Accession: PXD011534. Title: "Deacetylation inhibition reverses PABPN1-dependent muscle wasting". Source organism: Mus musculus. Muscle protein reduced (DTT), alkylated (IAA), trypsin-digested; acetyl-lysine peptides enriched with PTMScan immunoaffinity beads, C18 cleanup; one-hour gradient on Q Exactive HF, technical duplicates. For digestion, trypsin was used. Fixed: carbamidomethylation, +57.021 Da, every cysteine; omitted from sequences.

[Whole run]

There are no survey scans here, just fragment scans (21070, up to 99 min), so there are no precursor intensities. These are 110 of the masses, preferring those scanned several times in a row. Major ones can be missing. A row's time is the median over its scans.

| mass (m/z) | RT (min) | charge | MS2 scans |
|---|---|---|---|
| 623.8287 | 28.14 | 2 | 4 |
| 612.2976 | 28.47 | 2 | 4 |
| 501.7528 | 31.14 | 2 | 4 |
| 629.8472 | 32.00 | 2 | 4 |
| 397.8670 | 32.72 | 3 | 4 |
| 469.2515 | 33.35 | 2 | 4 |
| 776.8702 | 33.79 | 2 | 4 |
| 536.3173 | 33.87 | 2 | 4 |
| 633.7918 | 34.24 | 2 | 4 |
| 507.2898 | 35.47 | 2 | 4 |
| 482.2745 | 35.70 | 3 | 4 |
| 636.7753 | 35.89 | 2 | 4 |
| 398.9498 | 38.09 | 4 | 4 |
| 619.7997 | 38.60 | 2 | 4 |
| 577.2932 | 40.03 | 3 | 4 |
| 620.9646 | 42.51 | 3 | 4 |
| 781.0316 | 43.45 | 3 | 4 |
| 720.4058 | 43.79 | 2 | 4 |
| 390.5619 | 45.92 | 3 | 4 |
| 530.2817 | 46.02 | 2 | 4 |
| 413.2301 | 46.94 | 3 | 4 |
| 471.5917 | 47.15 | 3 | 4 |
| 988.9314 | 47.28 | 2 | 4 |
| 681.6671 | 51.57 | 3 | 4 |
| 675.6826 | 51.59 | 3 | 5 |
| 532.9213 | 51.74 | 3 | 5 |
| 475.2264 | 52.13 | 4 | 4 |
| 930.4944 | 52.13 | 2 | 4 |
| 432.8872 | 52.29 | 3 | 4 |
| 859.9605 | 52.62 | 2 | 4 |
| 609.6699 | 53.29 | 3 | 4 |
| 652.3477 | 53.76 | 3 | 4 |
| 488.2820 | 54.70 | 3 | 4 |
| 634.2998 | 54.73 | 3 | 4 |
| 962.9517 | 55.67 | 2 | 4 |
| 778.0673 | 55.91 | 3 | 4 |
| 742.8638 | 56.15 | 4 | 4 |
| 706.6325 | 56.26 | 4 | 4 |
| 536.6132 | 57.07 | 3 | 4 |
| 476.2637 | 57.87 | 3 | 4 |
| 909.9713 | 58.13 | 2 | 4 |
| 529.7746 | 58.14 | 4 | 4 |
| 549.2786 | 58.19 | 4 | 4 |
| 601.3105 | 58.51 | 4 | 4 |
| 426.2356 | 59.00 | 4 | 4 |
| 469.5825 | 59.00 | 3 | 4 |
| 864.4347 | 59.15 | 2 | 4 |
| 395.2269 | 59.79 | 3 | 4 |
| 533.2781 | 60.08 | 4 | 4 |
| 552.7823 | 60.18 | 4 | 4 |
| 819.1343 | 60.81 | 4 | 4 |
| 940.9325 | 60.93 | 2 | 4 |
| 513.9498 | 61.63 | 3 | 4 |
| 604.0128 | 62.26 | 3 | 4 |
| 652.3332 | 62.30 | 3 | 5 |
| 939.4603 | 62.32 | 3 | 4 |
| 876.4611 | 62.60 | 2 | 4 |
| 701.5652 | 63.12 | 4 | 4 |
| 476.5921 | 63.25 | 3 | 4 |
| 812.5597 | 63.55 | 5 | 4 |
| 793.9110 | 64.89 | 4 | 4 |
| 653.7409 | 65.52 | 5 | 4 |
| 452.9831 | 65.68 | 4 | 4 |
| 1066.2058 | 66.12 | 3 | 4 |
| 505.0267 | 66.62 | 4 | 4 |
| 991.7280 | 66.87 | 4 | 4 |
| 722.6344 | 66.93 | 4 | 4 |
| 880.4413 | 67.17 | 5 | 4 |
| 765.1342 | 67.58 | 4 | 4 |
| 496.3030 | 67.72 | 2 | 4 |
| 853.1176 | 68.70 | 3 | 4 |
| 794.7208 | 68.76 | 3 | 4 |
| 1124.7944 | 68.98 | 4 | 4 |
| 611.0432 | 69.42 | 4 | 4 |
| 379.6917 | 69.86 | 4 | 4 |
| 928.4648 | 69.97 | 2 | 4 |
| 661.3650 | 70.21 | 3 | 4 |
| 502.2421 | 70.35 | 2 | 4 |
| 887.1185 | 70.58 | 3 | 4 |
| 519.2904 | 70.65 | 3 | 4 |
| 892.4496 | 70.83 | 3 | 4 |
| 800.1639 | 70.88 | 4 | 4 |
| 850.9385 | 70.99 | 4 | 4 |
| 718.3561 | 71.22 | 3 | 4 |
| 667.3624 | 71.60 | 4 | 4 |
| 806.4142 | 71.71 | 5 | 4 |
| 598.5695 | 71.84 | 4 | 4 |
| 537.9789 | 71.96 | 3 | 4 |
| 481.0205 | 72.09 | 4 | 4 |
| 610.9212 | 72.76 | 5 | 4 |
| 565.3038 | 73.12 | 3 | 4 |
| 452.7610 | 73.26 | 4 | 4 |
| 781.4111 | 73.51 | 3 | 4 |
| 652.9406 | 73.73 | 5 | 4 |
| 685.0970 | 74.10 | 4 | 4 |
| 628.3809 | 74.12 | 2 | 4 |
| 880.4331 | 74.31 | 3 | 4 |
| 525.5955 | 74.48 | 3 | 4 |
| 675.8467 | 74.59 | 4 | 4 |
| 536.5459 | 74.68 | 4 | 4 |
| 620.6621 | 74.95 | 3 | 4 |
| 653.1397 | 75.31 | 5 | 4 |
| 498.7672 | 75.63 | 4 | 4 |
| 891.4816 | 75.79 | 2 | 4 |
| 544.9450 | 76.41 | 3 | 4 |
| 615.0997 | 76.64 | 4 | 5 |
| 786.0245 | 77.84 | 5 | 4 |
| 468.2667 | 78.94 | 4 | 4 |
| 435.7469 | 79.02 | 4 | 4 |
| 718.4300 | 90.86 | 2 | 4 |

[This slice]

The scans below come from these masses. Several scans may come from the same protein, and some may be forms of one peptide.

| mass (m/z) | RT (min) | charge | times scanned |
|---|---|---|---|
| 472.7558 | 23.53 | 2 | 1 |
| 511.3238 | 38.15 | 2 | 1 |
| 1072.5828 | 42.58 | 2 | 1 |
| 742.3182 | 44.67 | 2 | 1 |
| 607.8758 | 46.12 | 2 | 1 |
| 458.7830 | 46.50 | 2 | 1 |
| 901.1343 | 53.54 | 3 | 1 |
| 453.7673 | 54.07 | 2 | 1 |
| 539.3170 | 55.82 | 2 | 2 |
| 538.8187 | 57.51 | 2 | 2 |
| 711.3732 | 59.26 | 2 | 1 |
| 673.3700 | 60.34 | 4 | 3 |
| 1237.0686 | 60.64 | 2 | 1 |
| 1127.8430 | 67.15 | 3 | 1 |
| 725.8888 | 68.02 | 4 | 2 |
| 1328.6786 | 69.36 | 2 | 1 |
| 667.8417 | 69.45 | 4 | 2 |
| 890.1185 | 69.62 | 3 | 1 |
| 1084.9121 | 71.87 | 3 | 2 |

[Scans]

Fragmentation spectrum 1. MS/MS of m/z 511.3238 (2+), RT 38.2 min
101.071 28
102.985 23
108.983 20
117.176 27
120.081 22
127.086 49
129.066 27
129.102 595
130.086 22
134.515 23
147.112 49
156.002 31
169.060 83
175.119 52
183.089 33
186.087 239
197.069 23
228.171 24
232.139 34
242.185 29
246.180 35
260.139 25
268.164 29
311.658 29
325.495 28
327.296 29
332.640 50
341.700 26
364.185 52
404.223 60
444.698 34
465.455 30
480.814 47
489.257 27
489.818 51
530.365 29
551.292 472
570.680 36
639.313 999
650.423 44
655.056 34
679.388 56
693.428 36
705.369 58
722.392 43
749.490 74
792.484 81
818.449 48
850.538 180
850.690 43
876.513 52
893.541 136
Matched peaks: none made
Candidates: no confident match

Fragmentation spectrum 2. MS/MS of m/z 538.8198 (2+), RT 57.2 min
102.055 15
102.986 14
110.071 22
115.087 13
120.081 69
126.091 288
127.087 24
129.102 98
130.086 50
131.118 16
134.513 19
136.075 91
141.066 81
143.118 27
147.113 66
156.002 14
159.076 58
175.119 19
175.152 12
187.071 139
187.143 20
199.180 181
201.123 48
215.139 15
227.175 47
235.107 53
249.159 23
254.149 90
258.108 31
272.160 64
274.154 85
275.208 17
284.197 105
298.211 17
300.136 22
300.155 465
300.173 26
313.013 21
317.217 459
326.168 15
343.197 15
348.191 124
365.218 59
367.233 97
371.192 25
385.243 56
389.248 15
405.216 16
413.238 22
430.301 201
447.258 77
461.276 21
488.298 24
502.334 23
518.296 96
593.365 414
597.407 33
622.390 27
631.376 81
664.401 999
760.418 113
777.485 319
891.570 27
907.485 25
Matched peaks: Imm-K(ac)-NH3 126.091, y(1)-H2O 129.102, y(1)-NH3 130.086, Imm-Y 136.075, Imm-K(ac) 143.118, y(1) 147.113, a(2) 159.076, b(2) 187.071, internal LI-CO 199.180, internal LI 227.175, internal AY 235.107, a(3) 272.160, internal LK(ac) 284.197, internal LIA 298.211, b(3) 300.155, y(2) 317.217, internal IAY 348.191, a(4) 385.243, y(6)^2 389.248, b(4) 413.238, y(3) 430.301, internal YLK(ac) 447.258, internal LIAY 461.276, internal AYLK(ac) 518.296, y(4) 593.365, y(5) 664.401, b(7) 760.418, y(6) 777.485
Candidates:
  ADLIAYLK(ac)K - confident, 99%

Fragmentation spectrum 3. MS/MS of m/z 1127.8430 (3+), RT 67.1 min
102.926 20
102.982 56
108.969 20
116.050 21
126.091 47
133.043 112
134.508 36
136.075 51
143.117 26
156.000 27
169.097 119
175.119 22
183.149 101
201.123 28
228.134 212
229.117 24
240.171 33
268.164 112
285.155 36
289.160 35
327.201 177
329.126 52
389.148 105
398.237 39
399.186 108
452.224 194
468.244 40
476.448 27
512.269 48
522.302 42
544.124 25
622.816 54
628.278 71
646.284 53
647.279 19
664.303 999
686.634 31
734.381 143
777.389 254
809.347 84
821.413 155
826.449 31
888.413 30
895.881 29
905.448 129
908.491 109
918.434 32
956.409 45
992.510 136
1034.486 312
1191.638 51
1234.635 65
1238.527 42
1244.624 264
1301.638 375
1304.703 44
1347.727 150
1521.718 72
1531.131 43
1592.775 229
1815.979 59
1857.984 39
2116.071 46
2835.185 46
Matched peaks: Imm-K(ac)-NH3 126.091, Imm-C(cam) 133.043, Imm-Y 136.075, Imm-K(ac) 143.117, internal PA 169.097, y(1) 175.119, a(2) 201.123, internal VAG 228.134, b(2) 229.117, internal PAV 268.164, y(2) 289.160, internal CPA 329.126, b(3) 389.148, y(3) 452.224, internal PIEQ 468.244, y(10)^2 622.816, b(5)-H2O 628.278, b(5) 646.284, y(5)-NH3 647.279, y(5) 664.303, y(6) 777.389, b(6) 809.347, y(7)-NH3 888.413, y(7) 905.448, b(7) 956.409, y(8) 1034.486, y(10) 1244.624, y(11) 1301.638, y(13) 1521.718, y(14) 1592.775
Candidates:
  DICSK(ac)YFYDQCPAVAGYGPIEQLPDYNR - confident, 99%

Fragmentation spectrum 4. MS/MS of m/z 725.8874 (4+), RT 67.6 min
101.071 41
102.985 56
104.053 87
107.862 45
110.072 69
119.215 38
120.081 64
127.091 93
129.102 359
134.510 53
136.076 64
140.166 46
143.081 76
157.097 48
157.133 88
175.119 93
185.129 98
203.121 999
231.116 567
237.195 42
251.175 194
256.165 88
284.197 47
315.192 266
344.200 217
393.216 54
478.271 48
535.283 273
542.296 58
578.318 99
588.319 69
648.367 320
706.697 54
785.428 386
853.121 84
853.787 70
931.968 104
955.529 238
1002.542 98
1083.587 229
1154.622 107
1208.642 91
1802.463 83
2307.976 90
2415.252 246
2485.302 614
Matched peaks: Imm-Q 101.071, Imm-M 104.053, Imm-H 110.072, internal GV-CO 129.102, internal AA 143.081, internal GV 157.097, internal LA-CO 157.133, y(1) 175.119, internal LA 185.129, a(2) 203.121, b(2) 231.116, internal LAA 256.165, internal VLA 284.197, b(3) 344.200, y(7)^2 393.216, y(8)^2 478.271, y(5) 535.283, y(9)^2 542.296, y(6) 648.367, y(7) 785.428, y(24)^3 853.121, y(8) 955.529, y(9) 1083.587, y(10) 1154.622, y(22) 2415.252
Candidates:
  MVLAAAGGVEHQQLLDLAQK(ac)HLSSVSR - probable, 90%

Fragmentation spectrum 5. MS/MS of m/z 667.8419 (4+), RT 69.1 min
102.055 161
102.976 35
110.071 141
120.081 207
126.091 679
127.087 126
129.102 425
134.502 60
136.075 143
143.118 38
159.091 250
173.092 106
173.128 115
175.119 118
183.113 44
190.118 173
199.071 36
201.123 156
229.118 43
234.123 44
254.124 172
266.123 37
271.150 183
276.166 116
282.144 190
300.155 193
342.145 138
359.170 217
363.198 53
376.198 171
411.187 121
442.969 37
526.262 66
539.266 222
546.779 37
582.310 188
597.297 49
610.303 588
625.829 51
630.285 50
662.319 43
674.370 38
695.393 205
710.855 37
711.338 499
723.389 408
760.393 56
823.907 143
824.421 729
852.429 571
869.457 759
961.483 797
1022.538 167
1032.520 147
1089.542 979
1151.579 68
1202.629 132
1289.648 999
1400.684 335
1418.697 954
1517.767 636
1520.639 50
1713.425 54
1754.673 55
Matched peaks: Imm-E 102.055, Imm-H 110.071, Imm-K(ac)-NH3 126.091, Imm-Y 136.075, Imm-K(ac) 143.118, internal SI-CO 173.128, y(1) 175.119, internal SI-H2O 183.113, internal SI 201.123, internal EV 229.118, b(2)-NH3 254.124, internal GAH 266.123, b(2) 271.150, y(2) 276.166, internal EK(ac)-H2O 282.144, internal EK(ac) 300.155, y(3) 363.198, y(4) 526.262, b(5) 539.266, a(6) 582.310, y(5) 597.297, b(6) 610.303, b(11)^2 625.829, a(7) 695.393, y(6) 711.338, b(7) 723.389, y(15)^2 823.907, y(7) 824.421, b(8) 852.429, y(8) 961.483, b(9) 1022.538, y(9) 1032.520, y(10) 1089.542, b(10) 1151.579, y(11) 1202.629, y(12) 1289.648, y(13)-H2O 1400.684, y(13) 1418.697, y(14) 1517.767
Candidates:
  NRPGNALEK(ac)EVESIGAHLNAYSTR - confident, 99%

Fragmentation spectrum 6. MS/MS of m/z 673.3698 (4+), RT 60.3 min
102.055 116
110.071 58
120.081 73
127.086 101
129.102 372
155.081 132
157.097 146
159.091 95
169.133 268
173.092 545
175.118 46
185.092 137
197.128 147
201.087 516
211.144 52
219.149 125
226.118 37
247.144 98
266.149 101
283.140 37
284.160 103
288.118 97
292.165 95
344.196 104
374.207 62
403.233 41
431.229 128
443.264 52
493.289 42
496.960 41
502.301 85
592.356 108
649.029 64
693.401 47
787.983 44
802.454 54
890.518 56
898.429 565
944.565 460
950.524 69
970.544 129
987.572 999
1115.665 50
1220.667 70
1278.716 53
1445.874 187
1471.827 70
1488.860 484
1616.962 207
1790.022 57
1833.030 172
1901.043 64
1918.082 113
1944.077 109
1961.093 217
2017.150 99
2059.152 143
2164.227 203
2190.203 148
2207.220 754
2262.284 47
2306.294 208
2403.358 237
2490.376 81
Matched peaks: Imm-E 102.055, Imm-F 120.081, internal PG-CO 127.086, internal PG 155.081, internal SP-CO 157.097, internal PV-CO 169.133, a(2) 173.092, y(1) 175.118, internal SP 185.092, internal PV 197.128, b(2) 201.087, internal PI 211.144, y(3)^2 247.144, internal SPV-H2O 266.149, internal PGQ 283.140, internal SPV 284.160, b(3) 288.118, internal YK 292.165, internal PVF 344.196, internal PIY 374.207, internal SPVF 431.229, internal PVFV 443.264, y(3) 493.289, y(12)^3 496.960, internal KPIY 502.301, y(4) 592.356, y(7) 890.518, y(8)-NH3 970.544, y(8) 987.572, y(9) 1115.665, y(10) 1278.716, y(12)-NH3 1471.827, y(12) 1488.860, y(13) 1616.962, y(15) 1833.030, y(16)-NH3 1944.077, y(16) 1961.093, y(18)-NH3 2190.203, y(18) 2207.220, y(19) 2306.294, y(20) 2403.358, y(21) 2490.376
Candidates:
  AESPVFVQTDKPIYKPGQIVK(carb)FR - probable, 90%

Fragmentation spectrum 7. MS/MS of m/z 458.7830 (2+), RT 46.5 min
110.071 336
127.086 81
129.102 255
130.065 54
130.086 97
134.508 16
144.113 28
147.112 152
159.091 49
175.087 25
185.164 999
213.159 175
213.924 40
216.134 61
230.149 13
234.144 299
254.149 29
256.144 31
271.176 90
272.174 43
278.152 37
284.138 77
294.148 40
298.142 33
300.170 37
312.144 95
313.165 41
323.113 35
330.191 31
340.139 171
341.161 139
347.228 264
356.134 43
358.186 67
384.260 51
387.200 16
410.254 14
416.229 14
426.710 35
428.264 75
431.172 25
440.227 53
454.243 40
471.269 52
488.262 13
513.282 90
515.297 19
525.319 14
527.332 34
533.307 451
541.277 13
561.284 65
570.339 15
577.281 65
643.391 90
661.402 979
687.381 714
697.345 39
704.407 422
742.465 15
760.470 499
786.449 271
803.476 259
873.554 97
Matched peaks: y(1)-H2O 129.102, y(1)-NH3 130.086, y(1) 147.112, Imm-W 159.091, a(2) 185.164, b(2) 213.159, y(2)-H2O 216.134, y(2) 234.144, internal VK(carb) 271.176, internal WI-CO 272.174, internal WI 300.170, internal K(carb)W-CO 330.191, y(3) 347.228, internal K(carb)W 358.186, b(3) 384.260, internal WIS 387.200, internal K(carb)WI 471.269, y(4)-H2O 515.297, y(4) 533.307, b(4) 570.339, y(5)-NH3 687.381, y(5) 704.407, y(6)-NH3 786.449, y(6) 803.476
Candidates:
  IVK(carb)WISK - probable, 90%

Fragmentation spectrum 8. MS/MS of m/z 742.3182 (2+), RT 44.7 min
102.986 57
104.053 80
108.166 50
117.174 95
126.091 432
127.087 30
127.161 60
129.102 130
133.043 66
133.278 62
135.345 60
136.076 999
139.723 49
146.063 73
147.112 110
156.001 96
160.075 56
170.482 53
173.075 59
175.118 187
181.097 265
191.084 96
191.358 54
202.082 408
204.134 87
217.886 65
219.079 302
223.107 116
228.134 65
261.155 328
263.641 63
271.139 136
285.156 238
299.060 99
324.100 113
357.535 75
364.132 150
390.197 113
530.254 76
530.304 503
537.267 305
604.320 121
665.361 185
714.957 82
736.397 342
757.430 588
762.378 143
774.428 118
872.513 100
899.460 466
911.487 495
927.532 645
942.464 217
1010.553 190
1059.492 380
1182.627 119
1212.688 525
Matched peaks: Imm-M 104.053, y(1)-H2O 129.102, Imm-C(cam) 133.043, Imm-Y 136.076, a(1) 146.063, y(1) 147.112, y(2) 204.134, y(3) 261.155, y(4) 390.197, y(9)^2 530.254, y(5) 537.267, y(6) 665.361, y(7) 736.397, y(8) 899.460, y(9) 1059.492
Candidates:
  (ac)-MSYCYAKFEGGK isolated at M+1 - probable, 90%
  MSYCYAK(ac)FEGGK isolated at M+1 - unlikely, 5%

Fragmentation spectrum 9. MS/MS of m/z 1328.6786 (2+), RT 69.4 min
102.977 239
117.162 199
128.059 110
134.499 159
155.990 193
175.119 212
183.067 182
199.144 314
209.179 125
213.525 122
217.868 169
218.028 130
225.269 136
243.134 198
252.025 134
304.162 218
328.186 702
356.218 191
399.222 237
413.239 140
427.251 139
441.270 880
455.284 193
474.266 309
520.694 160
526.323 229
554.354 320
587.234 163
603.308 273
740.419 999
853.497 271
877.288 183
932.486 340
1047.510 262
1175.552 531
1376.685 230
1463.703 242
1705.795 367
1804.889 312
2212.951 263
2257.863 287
Matched peaks: y(1) 175.119, b(2) 199.144, internal EL 243.134, y(2) 304.162, b(3) 328.186, internal ELL 356.218, internal ADIV 399.222, internal IEK(ac) 413.239, internal ELLA 427.251, b(4) 441.270, internal VELL 455.284, y(3) 474.266, b(5) 554.354, y(4) 603.308, b(7) 740.419, b(8) 853.497, y(9) 1175.552
Candidates:
  VVELLADIVQNSSLEDSQIEK(ac)ER - confident, 99%

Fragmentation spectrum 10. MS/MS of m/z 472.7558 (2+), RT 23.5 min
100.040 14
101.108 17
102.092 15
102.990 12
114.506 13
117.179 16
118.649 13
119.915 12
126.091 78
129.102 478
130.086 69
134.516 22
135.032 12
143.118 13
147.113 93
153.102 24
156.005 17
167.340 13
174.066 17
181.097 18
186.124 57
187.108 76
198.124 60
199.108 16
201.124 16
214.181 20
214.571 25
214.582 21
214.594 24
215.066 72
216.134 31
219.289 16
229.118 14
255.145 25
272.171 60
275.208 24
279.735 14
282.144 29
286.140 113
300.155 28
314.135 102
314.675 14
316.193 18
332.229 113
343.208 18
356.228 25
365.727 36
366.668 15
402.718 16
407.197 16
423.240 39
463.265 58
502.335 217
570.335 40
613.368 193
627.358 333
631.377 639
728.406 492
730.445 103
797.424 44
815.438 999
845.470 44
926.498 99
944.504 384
Matched peaks: b(1) 100.040, Imm-K 101.108, Imm-K(ac)-NH3 126.091, y(1)-H2O 129.102, y(1)-NH3 130.086, Imm-K(ac) 143.118, y(1) 147.113, b(2) 215.066, y(2) 275.208, a(3) 286.140, b(3) 314.135, y(5)^2 316.193, y(3) 332.229, internal K(ac)GK 356.228, y(6)^2 365.727, y(7)^2 423.240, y(4) 502.335, y(5)-H2O 613.368, y(5) 631.377, y(6) 730.445, y(7) 845.470, prec 944.504
Candidates:
  (ac)-GDVEK(ac)GKK - confident, 99%

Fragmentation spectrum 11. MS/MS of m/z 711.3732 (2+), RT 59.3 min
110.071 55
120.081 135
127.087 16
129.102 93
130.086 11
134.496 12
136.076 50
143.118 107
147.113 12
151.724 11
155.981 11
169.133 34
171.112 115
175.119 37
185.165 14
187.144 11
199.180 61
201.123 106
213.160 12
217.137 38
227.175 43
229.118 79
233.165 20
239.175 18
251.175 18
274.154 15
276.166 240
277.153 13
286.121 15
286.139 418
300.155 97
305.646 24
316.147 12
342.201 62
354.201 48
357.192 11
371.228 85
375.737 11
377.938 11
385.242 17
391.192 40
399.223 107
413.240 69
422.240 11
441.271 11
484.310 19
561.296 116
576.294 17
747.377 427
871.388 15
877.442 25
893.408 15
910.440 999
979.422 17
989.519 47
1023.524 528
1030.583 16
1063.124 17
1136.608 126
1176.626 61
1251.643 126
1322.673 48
Matched peaks: Imm-Y 136.076, a(2) 143.118, b(2) 171.112, y(1) 175.119, internal LL-CO 199.180, internal DL-CO 201.123, internal LL 227.175, internal DL 229.118, y(2) 276.166, internal LY 277.153, b(3) 286.139, internal ADL 300.155, internal DLL 342.201, internal WK(ac) 357.192, a(4) 371.228, y(3) 391.192, b(4) 399.223, internal ADLL 413.240, y(4) 561.296, y(5) 747.377, y(6)-NH3 893.408, y(6) 910.440, y(7) 1023.524, y(8) 1136.608, y(9) 1251.643, y(10) 1322.673
Candidates:
  VADLLYWK(ac)DTR - confident, 99%

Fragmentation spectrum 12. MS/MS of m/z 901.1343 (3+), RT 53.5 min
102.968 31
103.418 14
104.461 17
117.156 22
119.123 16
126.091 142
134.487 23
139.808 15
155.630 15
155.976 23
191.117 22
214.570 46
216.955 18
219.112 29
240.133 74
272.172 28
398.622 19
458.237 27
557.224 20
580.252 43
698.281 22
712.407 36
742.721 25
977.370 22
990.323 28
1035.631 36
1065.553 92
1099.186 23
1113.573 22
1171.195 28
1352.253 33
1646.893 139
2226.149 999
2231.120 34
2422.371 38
Matched peaks: Imm-K(ac)-NH3 126.091, a(2) 191.117, b(2) 219.112, y(2) 272.172, b(4)-H2O 458.237, internal PPCPQ 580.252, y(7) 712.407, y(10) 1035.631, y(20)^2 1113.573, y(15) 1646.893, y(20) 2226.149
Candidates:
  AFSK(ac)PPCPQPPCKEPILAAQAVPR - probable, 90%

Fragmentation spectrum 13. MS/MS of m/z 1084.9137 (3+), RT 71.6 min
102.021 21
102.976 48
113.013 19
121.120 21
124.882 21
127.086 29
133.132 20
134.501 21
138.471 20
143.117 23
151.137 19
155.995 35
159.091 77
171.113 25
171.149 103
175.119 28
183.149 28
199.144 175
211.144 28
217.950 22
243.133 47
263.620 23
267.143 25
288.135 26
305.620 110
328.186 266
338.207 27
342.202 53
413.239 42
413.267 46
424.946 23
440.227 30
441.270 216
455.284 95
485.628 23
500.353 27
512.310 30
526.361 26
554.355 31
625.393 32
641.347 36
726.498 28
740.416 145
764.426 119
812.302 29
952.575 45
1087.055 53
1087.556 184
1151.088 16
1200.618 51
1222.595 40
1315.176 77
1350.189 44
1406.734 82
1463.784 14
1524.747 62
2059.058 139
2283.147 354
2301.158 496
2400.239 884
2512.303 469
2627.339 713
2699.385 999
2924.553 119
Against scan 9, this peptide measures about 596.38 Da heavier. Shared peaks include scan 9's b(2), b(3), b(4), b(5), b(7) and y(1).
Matched peaks: Imm-K(ac) 143.117, a(2) 171.149, y(1) 175.119, b(2) 199.144, internal EL 243.133, b(3) 328.186, internal VEL 342.202, internal IEK(ac) 413.239, b(4) 441.270, internal VELL 455.284, y(4) 500.353, a(5) 526.361, b(5) 554.355, b(6) 625.393, b(7) 740.416, y(12)^2 764.426, b(9) 952.575, y(18)^2 1087.055, y(19)^2 1151.088, y(20)^2 1200.618, y(23)^2 1350.189, y(24)^2 1406.734, y(17) 2059.058, y(19)-H2O 2283.147, y(19) 2301.158, y(20) 2400.239, y(23) 2699.385
Candidates:
  VVELLADIVQNSSLEDSQIEK(ac)ERDVILR - probable, 90%

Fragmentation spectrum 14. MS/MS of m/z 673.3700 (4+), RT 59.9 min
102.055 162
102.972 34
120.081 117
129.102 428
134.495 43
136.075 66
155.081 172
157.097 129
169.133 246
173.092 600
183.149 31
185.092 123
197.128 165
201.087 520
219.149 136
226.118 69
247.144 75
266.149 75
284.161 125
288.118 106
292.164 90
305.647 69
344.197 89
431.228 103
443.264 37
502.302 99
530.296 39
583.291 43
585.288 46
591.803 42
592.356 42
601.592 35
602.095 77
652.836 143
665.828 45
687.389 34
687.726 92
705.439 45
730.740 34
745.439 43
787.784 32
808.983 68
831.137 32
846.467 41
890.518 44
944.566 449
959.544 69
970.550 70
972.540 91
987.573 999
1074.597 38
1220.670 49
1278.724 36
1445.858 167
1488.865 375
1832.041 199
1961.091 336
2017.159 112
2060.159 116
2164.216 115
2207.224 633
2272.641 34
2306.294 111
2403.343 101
Same precursor as scan 6 and at about the same time. The peaks in common include that scan's y(7), y(8), y(10), y(12), y(16), y(18), y(19) and y(20).
Matched peaks: Imm-E 102.055, Imm-F 120.081, Imm-Y 136.075, internal PG 155.081, internal SP-CO 157.097, internal PV-CO 169.133, a(2) 173.092, internal SP 185.092, internal PV 197.128, b(2) 201.087, y(3)^2 247.144, internal SPV-H2O 266.149, internal SPV 284.161, b(3) 288.118, internal YK 292.164, internal PVF 344.197, internal SPVF 431.228, internal PVFV 443.264, internal KPIY 502.302, y(4) 592.356, y(20)^4 601.592, y(17)^3 687.389, y(5) 705.439, y(13)^2 808.983, y(7) 890.518, y(8)-NH3 970.550, y(16)-NH3^2 972.540, y(8) 987.573, y(10) 1278.724, y(12) 1488.865, y(16) 1961.091, y(17) 2060.159, y(18) 2207.224, y(19) 2306.294, y(20) 2403.343
Candidates:
  AESPVFVQTDKPIYKPGQIVK(carb)FR - probable, 85%

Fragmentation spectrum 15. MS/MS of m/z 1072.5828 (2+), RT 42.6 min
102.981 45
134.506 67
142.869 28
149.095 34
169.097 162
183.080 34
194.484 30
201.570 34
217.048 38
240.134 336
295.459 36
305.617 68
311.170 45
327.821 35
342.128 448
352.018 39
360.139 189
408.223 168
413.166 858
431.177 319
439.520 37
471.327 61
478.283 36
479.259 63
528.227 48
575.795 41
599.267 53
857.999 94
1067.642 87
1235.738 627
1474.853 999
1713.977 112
Matched peaks: internal AP 169.097, internal APA 240.134, internal APAA 311.170, b(3)-H2O 342.128, b(3) 360.139, internal PAAPA 408.223, b(4)-H2O 413.166, b(4) 431.177, y(4) 471.327, internal PAAPAA 479.259, b(5) 528.227, b(6) 599.267, y(9) 1067.642, y(11) 1235.738, y(14) 1474.853, y(17) 1713.977
Candidates:
  (ac)-SETAPAAPAAPAPVEK(ac)TPVKK - likely, 80%
  (ac)-SETAPAAPAAPAPVEKTPVKK(ac) - unlikely, 10%

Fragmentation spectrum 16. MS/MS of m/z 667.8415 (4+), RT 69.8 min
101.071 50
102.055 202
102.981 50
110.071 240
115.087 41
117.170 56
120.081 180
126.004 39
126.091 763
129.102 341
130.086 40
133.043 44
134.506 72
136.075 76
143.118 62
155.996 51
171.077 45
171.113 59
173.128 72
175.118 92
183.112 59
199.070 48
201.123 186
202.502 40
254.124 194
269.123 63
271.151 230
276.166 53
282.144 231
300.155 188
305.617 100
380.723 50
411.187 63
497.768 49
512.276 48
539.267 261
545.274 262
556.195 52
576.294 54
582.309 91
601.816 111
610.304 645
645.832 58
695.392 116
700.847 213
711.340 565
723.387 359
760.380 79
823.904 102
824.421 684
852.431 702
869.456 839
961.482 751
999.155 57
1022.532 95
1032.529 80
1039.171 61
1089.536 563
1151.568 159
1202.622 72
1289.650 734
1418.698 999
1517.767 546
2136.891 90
The same precursor as scan 5. Shared peaks include scan 5's y(7), y(8), y(10), y(11), y(12), y(13), y(14) and y(15)^2.
Matched peaks: Imm-E 102.055, Imm-H 110.071, Imm-K(ac)-NH3 126.091, Imm-Y 136.075, Imm-K(ac) 143.118, internal IG 171.113, internal SI-CO 173.128, y(1) 175.118, internal SI-H2O 183.112, internal SI 201.123, b(2)-NH3 254.124, internal PGN 269.123, b(2) 271.151, y(2) 276.166, internal EK(ac)-H2O 282.144, internal EK(ac) 300.155, b(5) 539.267, y(10)^2 545.274, b(10)^2 576.294, a(6) 582.309, y(11)^2 601.816, b(6) 610.304, a(7) 695.392, y(13)-H2O^2 700.847, y(6) 711.340, b(7) 723.387, y(15)^2 823.904, y(7) 824.421, b(8) 852.431, y(8) 961.482, b(9) 1022.532, y(10) 1089.536, b(10) 1151.568, y(11) 1202.622, y(12) 1289.650, y(13) 1418.698, y(14) 1517.767
Candidates:
  NRPGNALEK(ac)EVESIGAHLNAYSTR - confident, 99%

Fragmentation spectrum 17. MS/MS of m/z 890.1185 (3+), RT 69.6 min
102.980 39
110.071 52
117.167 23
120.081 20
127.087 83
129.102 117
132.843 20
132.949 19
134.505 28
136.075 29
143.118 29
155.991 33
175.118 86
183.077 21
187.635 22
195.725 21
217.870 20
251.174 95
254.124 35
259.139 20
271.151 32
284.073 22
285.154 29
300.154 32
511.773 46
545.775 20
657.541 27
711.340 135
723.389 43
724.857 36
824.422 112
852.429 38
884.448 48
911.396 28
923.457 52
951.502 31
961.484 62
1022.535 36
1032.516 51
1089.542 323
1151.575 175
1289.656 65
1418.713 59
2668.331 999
Same neutral mass as scan 16, in a different charge state and at about the same time. The peaks in common include that scan's b(9), b(10), y(1), y(6), y(7), y(8), y(10) and y(12).
Matched peaks: Imm-H 110.071, Imm-Y 136.075, Imm-K(ac) 143.118, y(1) 175.118, b(2)-NH3 254.124, y(2)-NH3 259.139, b(2) 271.151, internal EK(ac) 300.154, b(9)^2 511.773, y(6) 711.340, b(7) 723.389, b(13)-H2O^2 724.857, y(7) 824.422, b(8) 852.429, prec-NH3^3 884.448, y(8) 961.484, b(9) 1022.535, y(9) 1032.516, y(10) 1089.542, b(10) 1151.575, y(12) 1289.656, prec 2668.331
Candidates:
  NRPGNALEK(ac)EVESIGAHLNAYSTR - confident, 99%

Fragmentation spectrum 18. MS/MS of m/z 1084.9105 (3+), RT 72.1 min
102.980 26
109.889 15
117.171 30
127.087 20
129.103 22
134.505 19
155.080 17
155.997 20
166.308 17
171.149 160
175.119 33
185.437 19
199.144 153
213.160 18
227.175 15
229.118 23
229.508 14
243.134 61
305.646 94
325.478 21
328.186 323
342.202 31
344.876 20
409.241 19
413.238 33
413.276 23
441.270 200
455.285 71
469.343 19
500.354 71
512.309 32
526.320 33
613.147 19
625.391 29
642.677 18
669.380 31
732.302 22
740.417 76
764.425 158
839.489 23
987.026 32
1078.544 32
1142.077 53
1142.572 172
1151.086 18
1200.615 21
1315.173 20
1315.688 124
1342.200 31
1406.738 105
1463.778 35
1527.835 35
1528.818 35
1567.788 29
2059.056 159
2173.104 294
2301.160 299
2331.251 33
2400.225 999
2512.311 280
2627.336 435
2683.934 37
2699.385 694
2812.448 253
Same precursor as scan 13 and at about the same time. The peaks in common include that scan's y(12)^2, y(17), y(19), y(19)^2, y(20), y(20)^2, y(23) and y(24)^2.
Matched peaks: a(2) 171.149, y(1) 175.119, b(2) 199.144, internal IV 213.160, internal LL 227.175, internal VE 229.118, internal EL 243.134, b(3) 328.186, internal VEL 342.202, internal IEK(ac) 413.238, a(4) 413.276, b(4) 441.270, internal VELL 455.285, y(4) 500.354, b(6) 625.391, b(7) 740.417, y(12)^2 764.425, y(18)-NH3^2 1078.544, y(19)-H2O^2 1142.077, y(19)-NH3^2 1142.572, y(19)^2 1151.086, y(20)^2 1200.615, y(24)^2 1406.738, y(12) 1527.835, y(17) 2059.056, y(18) 2173.104, y(19) 2301.160, y(20) 2400.225, y(23) 2699.385, y(24) 2812.448
Candidates:
  VVELLADIVQNSSLEDSQIEK(ac)ERDVILR - probable, 90%

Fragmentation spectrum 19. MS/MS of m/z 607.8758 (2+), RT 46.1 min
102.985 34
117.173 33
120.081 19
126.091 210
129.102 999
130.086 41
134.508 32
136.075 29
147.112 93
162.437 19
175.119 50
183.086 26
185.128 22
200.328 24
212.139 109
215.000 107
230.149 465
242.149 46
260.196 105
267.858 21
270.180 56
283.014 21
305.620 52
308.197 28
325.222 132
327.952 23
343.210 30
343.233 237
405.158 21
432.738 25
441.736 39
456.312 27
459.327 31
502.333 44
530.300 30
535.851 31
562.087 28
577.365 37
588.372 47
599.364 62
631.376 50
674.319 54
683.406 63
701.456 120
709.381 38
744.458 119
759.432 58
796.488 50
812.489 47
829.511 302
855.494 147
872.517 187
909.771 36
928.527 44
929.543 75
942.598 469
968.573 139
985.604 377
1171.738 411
Matched peaks: none made
Candidates: unknown

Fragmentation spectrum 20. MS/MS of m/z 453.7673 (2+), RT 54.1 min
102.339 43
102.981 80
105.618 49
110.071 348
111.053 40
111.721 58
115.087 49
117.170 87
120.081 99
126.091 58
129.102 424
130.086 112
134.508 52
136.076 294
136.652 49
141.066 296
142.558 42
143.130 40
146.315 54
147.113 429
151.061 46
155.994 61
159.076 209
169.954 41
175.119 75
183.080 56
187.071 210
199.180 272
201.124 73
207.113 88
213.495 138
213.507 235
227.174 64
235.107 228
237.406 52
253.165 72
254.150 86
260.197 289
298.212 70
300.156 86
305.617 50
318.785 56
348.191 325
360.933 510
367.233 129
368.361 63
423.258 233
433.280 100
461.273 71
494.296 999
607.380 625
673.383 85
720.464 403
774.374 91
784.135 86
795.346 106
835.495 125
Against scan 2, the neutral mass is about 170.11 Da lighter. The peaks in common include that scan's b(2), b(3) and y(1). Shifted by that mass: scan 2's y(3) to 260.197 (y(2) here), y(4) to 423.258 (y(3) here), y(5) to 494.296 (y(4) here), y(6) to 607.380 (y(5) here).
Matched peaks: y(1)-H2O 129.102, y(1)-NH3 130.086, Imm-Y 136.076, y(1) 147.113, a(2) 159.076, b(2) 187.071, internal LI-CO 199.180, internal AY-CO 207.113, internal LI 227.174, internal AY 235.107, y(2) 260.197, internal LIA 298.212, b(3) 300.156, internal IAY 348.191, y(3) 423.258, internal LIAY 461.273, y(4) 494.296, y(5) 607.380, y(6) 720.464, y(7) 835.495
Candidates:
  ADLIAYLK - confident, 99%

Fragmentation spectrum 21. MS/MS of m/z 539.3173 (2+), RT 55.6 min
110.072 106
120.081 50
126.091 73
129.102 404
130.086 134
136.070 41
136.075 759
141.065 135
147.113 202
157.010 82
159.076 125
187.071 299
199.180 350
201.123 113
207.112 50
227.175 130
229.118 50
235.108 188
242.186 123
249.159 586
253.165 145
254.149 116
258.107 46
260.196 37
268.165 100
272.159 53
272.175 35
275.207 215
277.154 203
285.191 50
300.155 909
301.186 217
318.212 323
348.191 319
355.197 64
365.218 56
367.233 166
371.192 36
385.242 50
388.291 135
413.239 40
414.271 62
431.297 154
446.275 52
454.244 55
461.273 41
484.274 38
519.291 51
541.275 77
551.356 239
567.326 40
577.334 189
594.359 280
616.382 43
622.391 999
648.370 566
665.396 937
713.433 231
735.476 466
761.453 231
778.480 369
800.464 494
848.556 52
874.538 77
Against scan 2, this peptide measures about 1.00 Da heavier. The peaks in common include that scan's b(2), b(3), b(4) and y(1). Moved by the same mass: that scan's y(2) to 318.212, y(3) to 431.297, y(4) to 594.359, y(5) to 665.396, y(6) to 778.480.
Matched peaks: y(1)-H2O 129.102, y(1)-NH3 130.086, Imm-Y 136.075, y(1) 147.113, a(2) 159.076, b(2) 187.071, internal LI-CO 199.180, internal DL-CO 201.123, internal AY-CO 207.112, internal LI 227.175, internal DL 229.118, internal AY 235.108, internal YL-CO 249.159, a(3) 272.159, internal YL 277.154, internal LK(carb) 285.191, b(3) 300.155, y(2)-NH3 301.186, y(2) 318.212, internal IAY 348.191, a(4) 385.242, b(4) 413.239, y(3)-NH3 414.271, y(3) 431.297, internal LIAY 461.273, b(5) 484.274, internal AYLK(carb) 519.291, y(4)-NH3 577.334, y(4) 594.359, y(5)-NH3 648.370, y(5) 665.396, y(6)-NH3 761.453, y(6) 778.480, y(7)-NH3 874.538
Candidates:
  ADLIAYLK(carb)K - probable, 90%

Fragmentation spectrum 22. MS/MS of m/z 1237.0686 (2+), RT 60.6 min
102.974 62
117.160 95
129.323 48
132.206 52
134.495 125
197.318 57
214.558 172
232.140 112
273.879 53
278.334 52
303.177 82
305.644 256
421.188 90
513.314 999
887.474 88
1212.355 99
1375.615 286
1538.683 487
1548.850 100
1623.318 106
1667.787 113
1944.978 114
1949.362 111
Matched peaks: y(2) 232.140, y(3) 303.177, internal CFL 421.188, y(5) 513.314, y(8) 887.474, y(12) 1375.615, y(13) 1538.683
Candidates:
  LETCFLK(ac)YDDEECTLPIAGR isolated at M+1 - probable, 90%

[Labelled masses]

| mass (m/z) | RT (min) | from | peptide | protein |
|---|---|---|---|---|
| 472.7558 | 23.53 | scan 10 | (ac)-GDVEK(ac)GKK | Cycs |
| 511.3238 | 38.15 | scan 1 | unlabelled | - |
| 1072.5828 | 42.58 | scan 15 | (ac)-SETAPAAPAAPAPVEK(ac)TPVKK (site uncertain) | H1-3 |
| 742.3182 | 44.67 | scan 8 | (ac)-MSYCYAKFEGGK isolated at M+1 (site uncertain) | Fbn1 |
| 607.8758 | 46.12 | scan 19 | unlabelled | - |
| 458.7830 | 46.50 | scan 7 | IVK(carb)WISK | Pzp |
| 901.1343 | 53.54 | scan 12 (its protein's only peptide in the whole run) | AFSK(ac)PPCPQPPCKEPILAAQAVPR | Naa80 (rests on one peptide) |
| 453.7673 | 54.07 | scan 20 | ADLIAYLK | Cycs |
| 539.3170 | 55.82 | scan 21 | ADLIAYLK(carb)K | Cycs |
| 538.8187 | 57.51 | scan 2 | ADLIAYLK(ac)K | Cycs |
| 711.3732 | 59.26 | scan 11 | VADLLYWK(ac)DTR | Rtn2 |
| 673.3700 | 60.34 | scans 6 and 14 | AESPVFVQTDKPIYKPGQIVK(carb)FR | Pzp |
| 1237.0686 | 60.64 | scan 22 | LETCFLK(ac)YDDEECTLPIAGR isolated at M+1 | Fbn1 |
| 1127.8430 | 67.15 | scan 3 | DICSK(ac)YFYDQCPAVAGYGPIEQLPDYNR | Uqcrc1 |
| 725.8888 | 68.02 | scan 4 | MVLAAAGGVEHQQLLDLAQK(ac)HLSSVSR | Uqcrc1 |
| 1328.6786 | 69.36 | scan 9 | VVELLADIVQNSSLEDSQIEK(ac)ER | Uqcrc1 |
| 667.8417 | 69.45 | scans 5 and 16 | NRPGNALEK(ac)EVESIGAHLNAYSTR | Uqcrc1 |
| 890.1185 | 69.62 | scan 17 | NRPGNALEK(ac)EVESIGAHLNAYSTR | Uqcrc1 |
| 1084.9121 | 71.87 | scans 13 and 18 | VVELLADIVQNSSLEDSQIEK(ac)ERDVILR | Uqcrc1 |

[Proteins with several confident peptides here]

- Scans 2, 10, 20 and 21: 3 peptides of Cytochrome c, somatic (Cycs, P62897). These scans cover residues 2-9 and 93-101 of its 105 residues.
- Scans 3, 4, 5, 9, 13, 16, 17 and 18: 5 peptides of Cytochrome b-c1 complex subunit 1, mitochondrial (Uqcrc1, Q9CZ13). These scans cover residues 103-126, 143-170, 229-255 and 443-470 of its 480 residues.
- Scans 6, 7 and 14: 2 peptides of Pregnancy zone protein (Pzp, Q61838). These scans cover residues 123-145 and 1252-1258 of its 1495 residues.
- Scans 8 and 22: 2 peptides of Fibrillin-1 (Fbn1, Q61554). These scans cover residues 957-976 and 2060-2071 of its 2873 residues.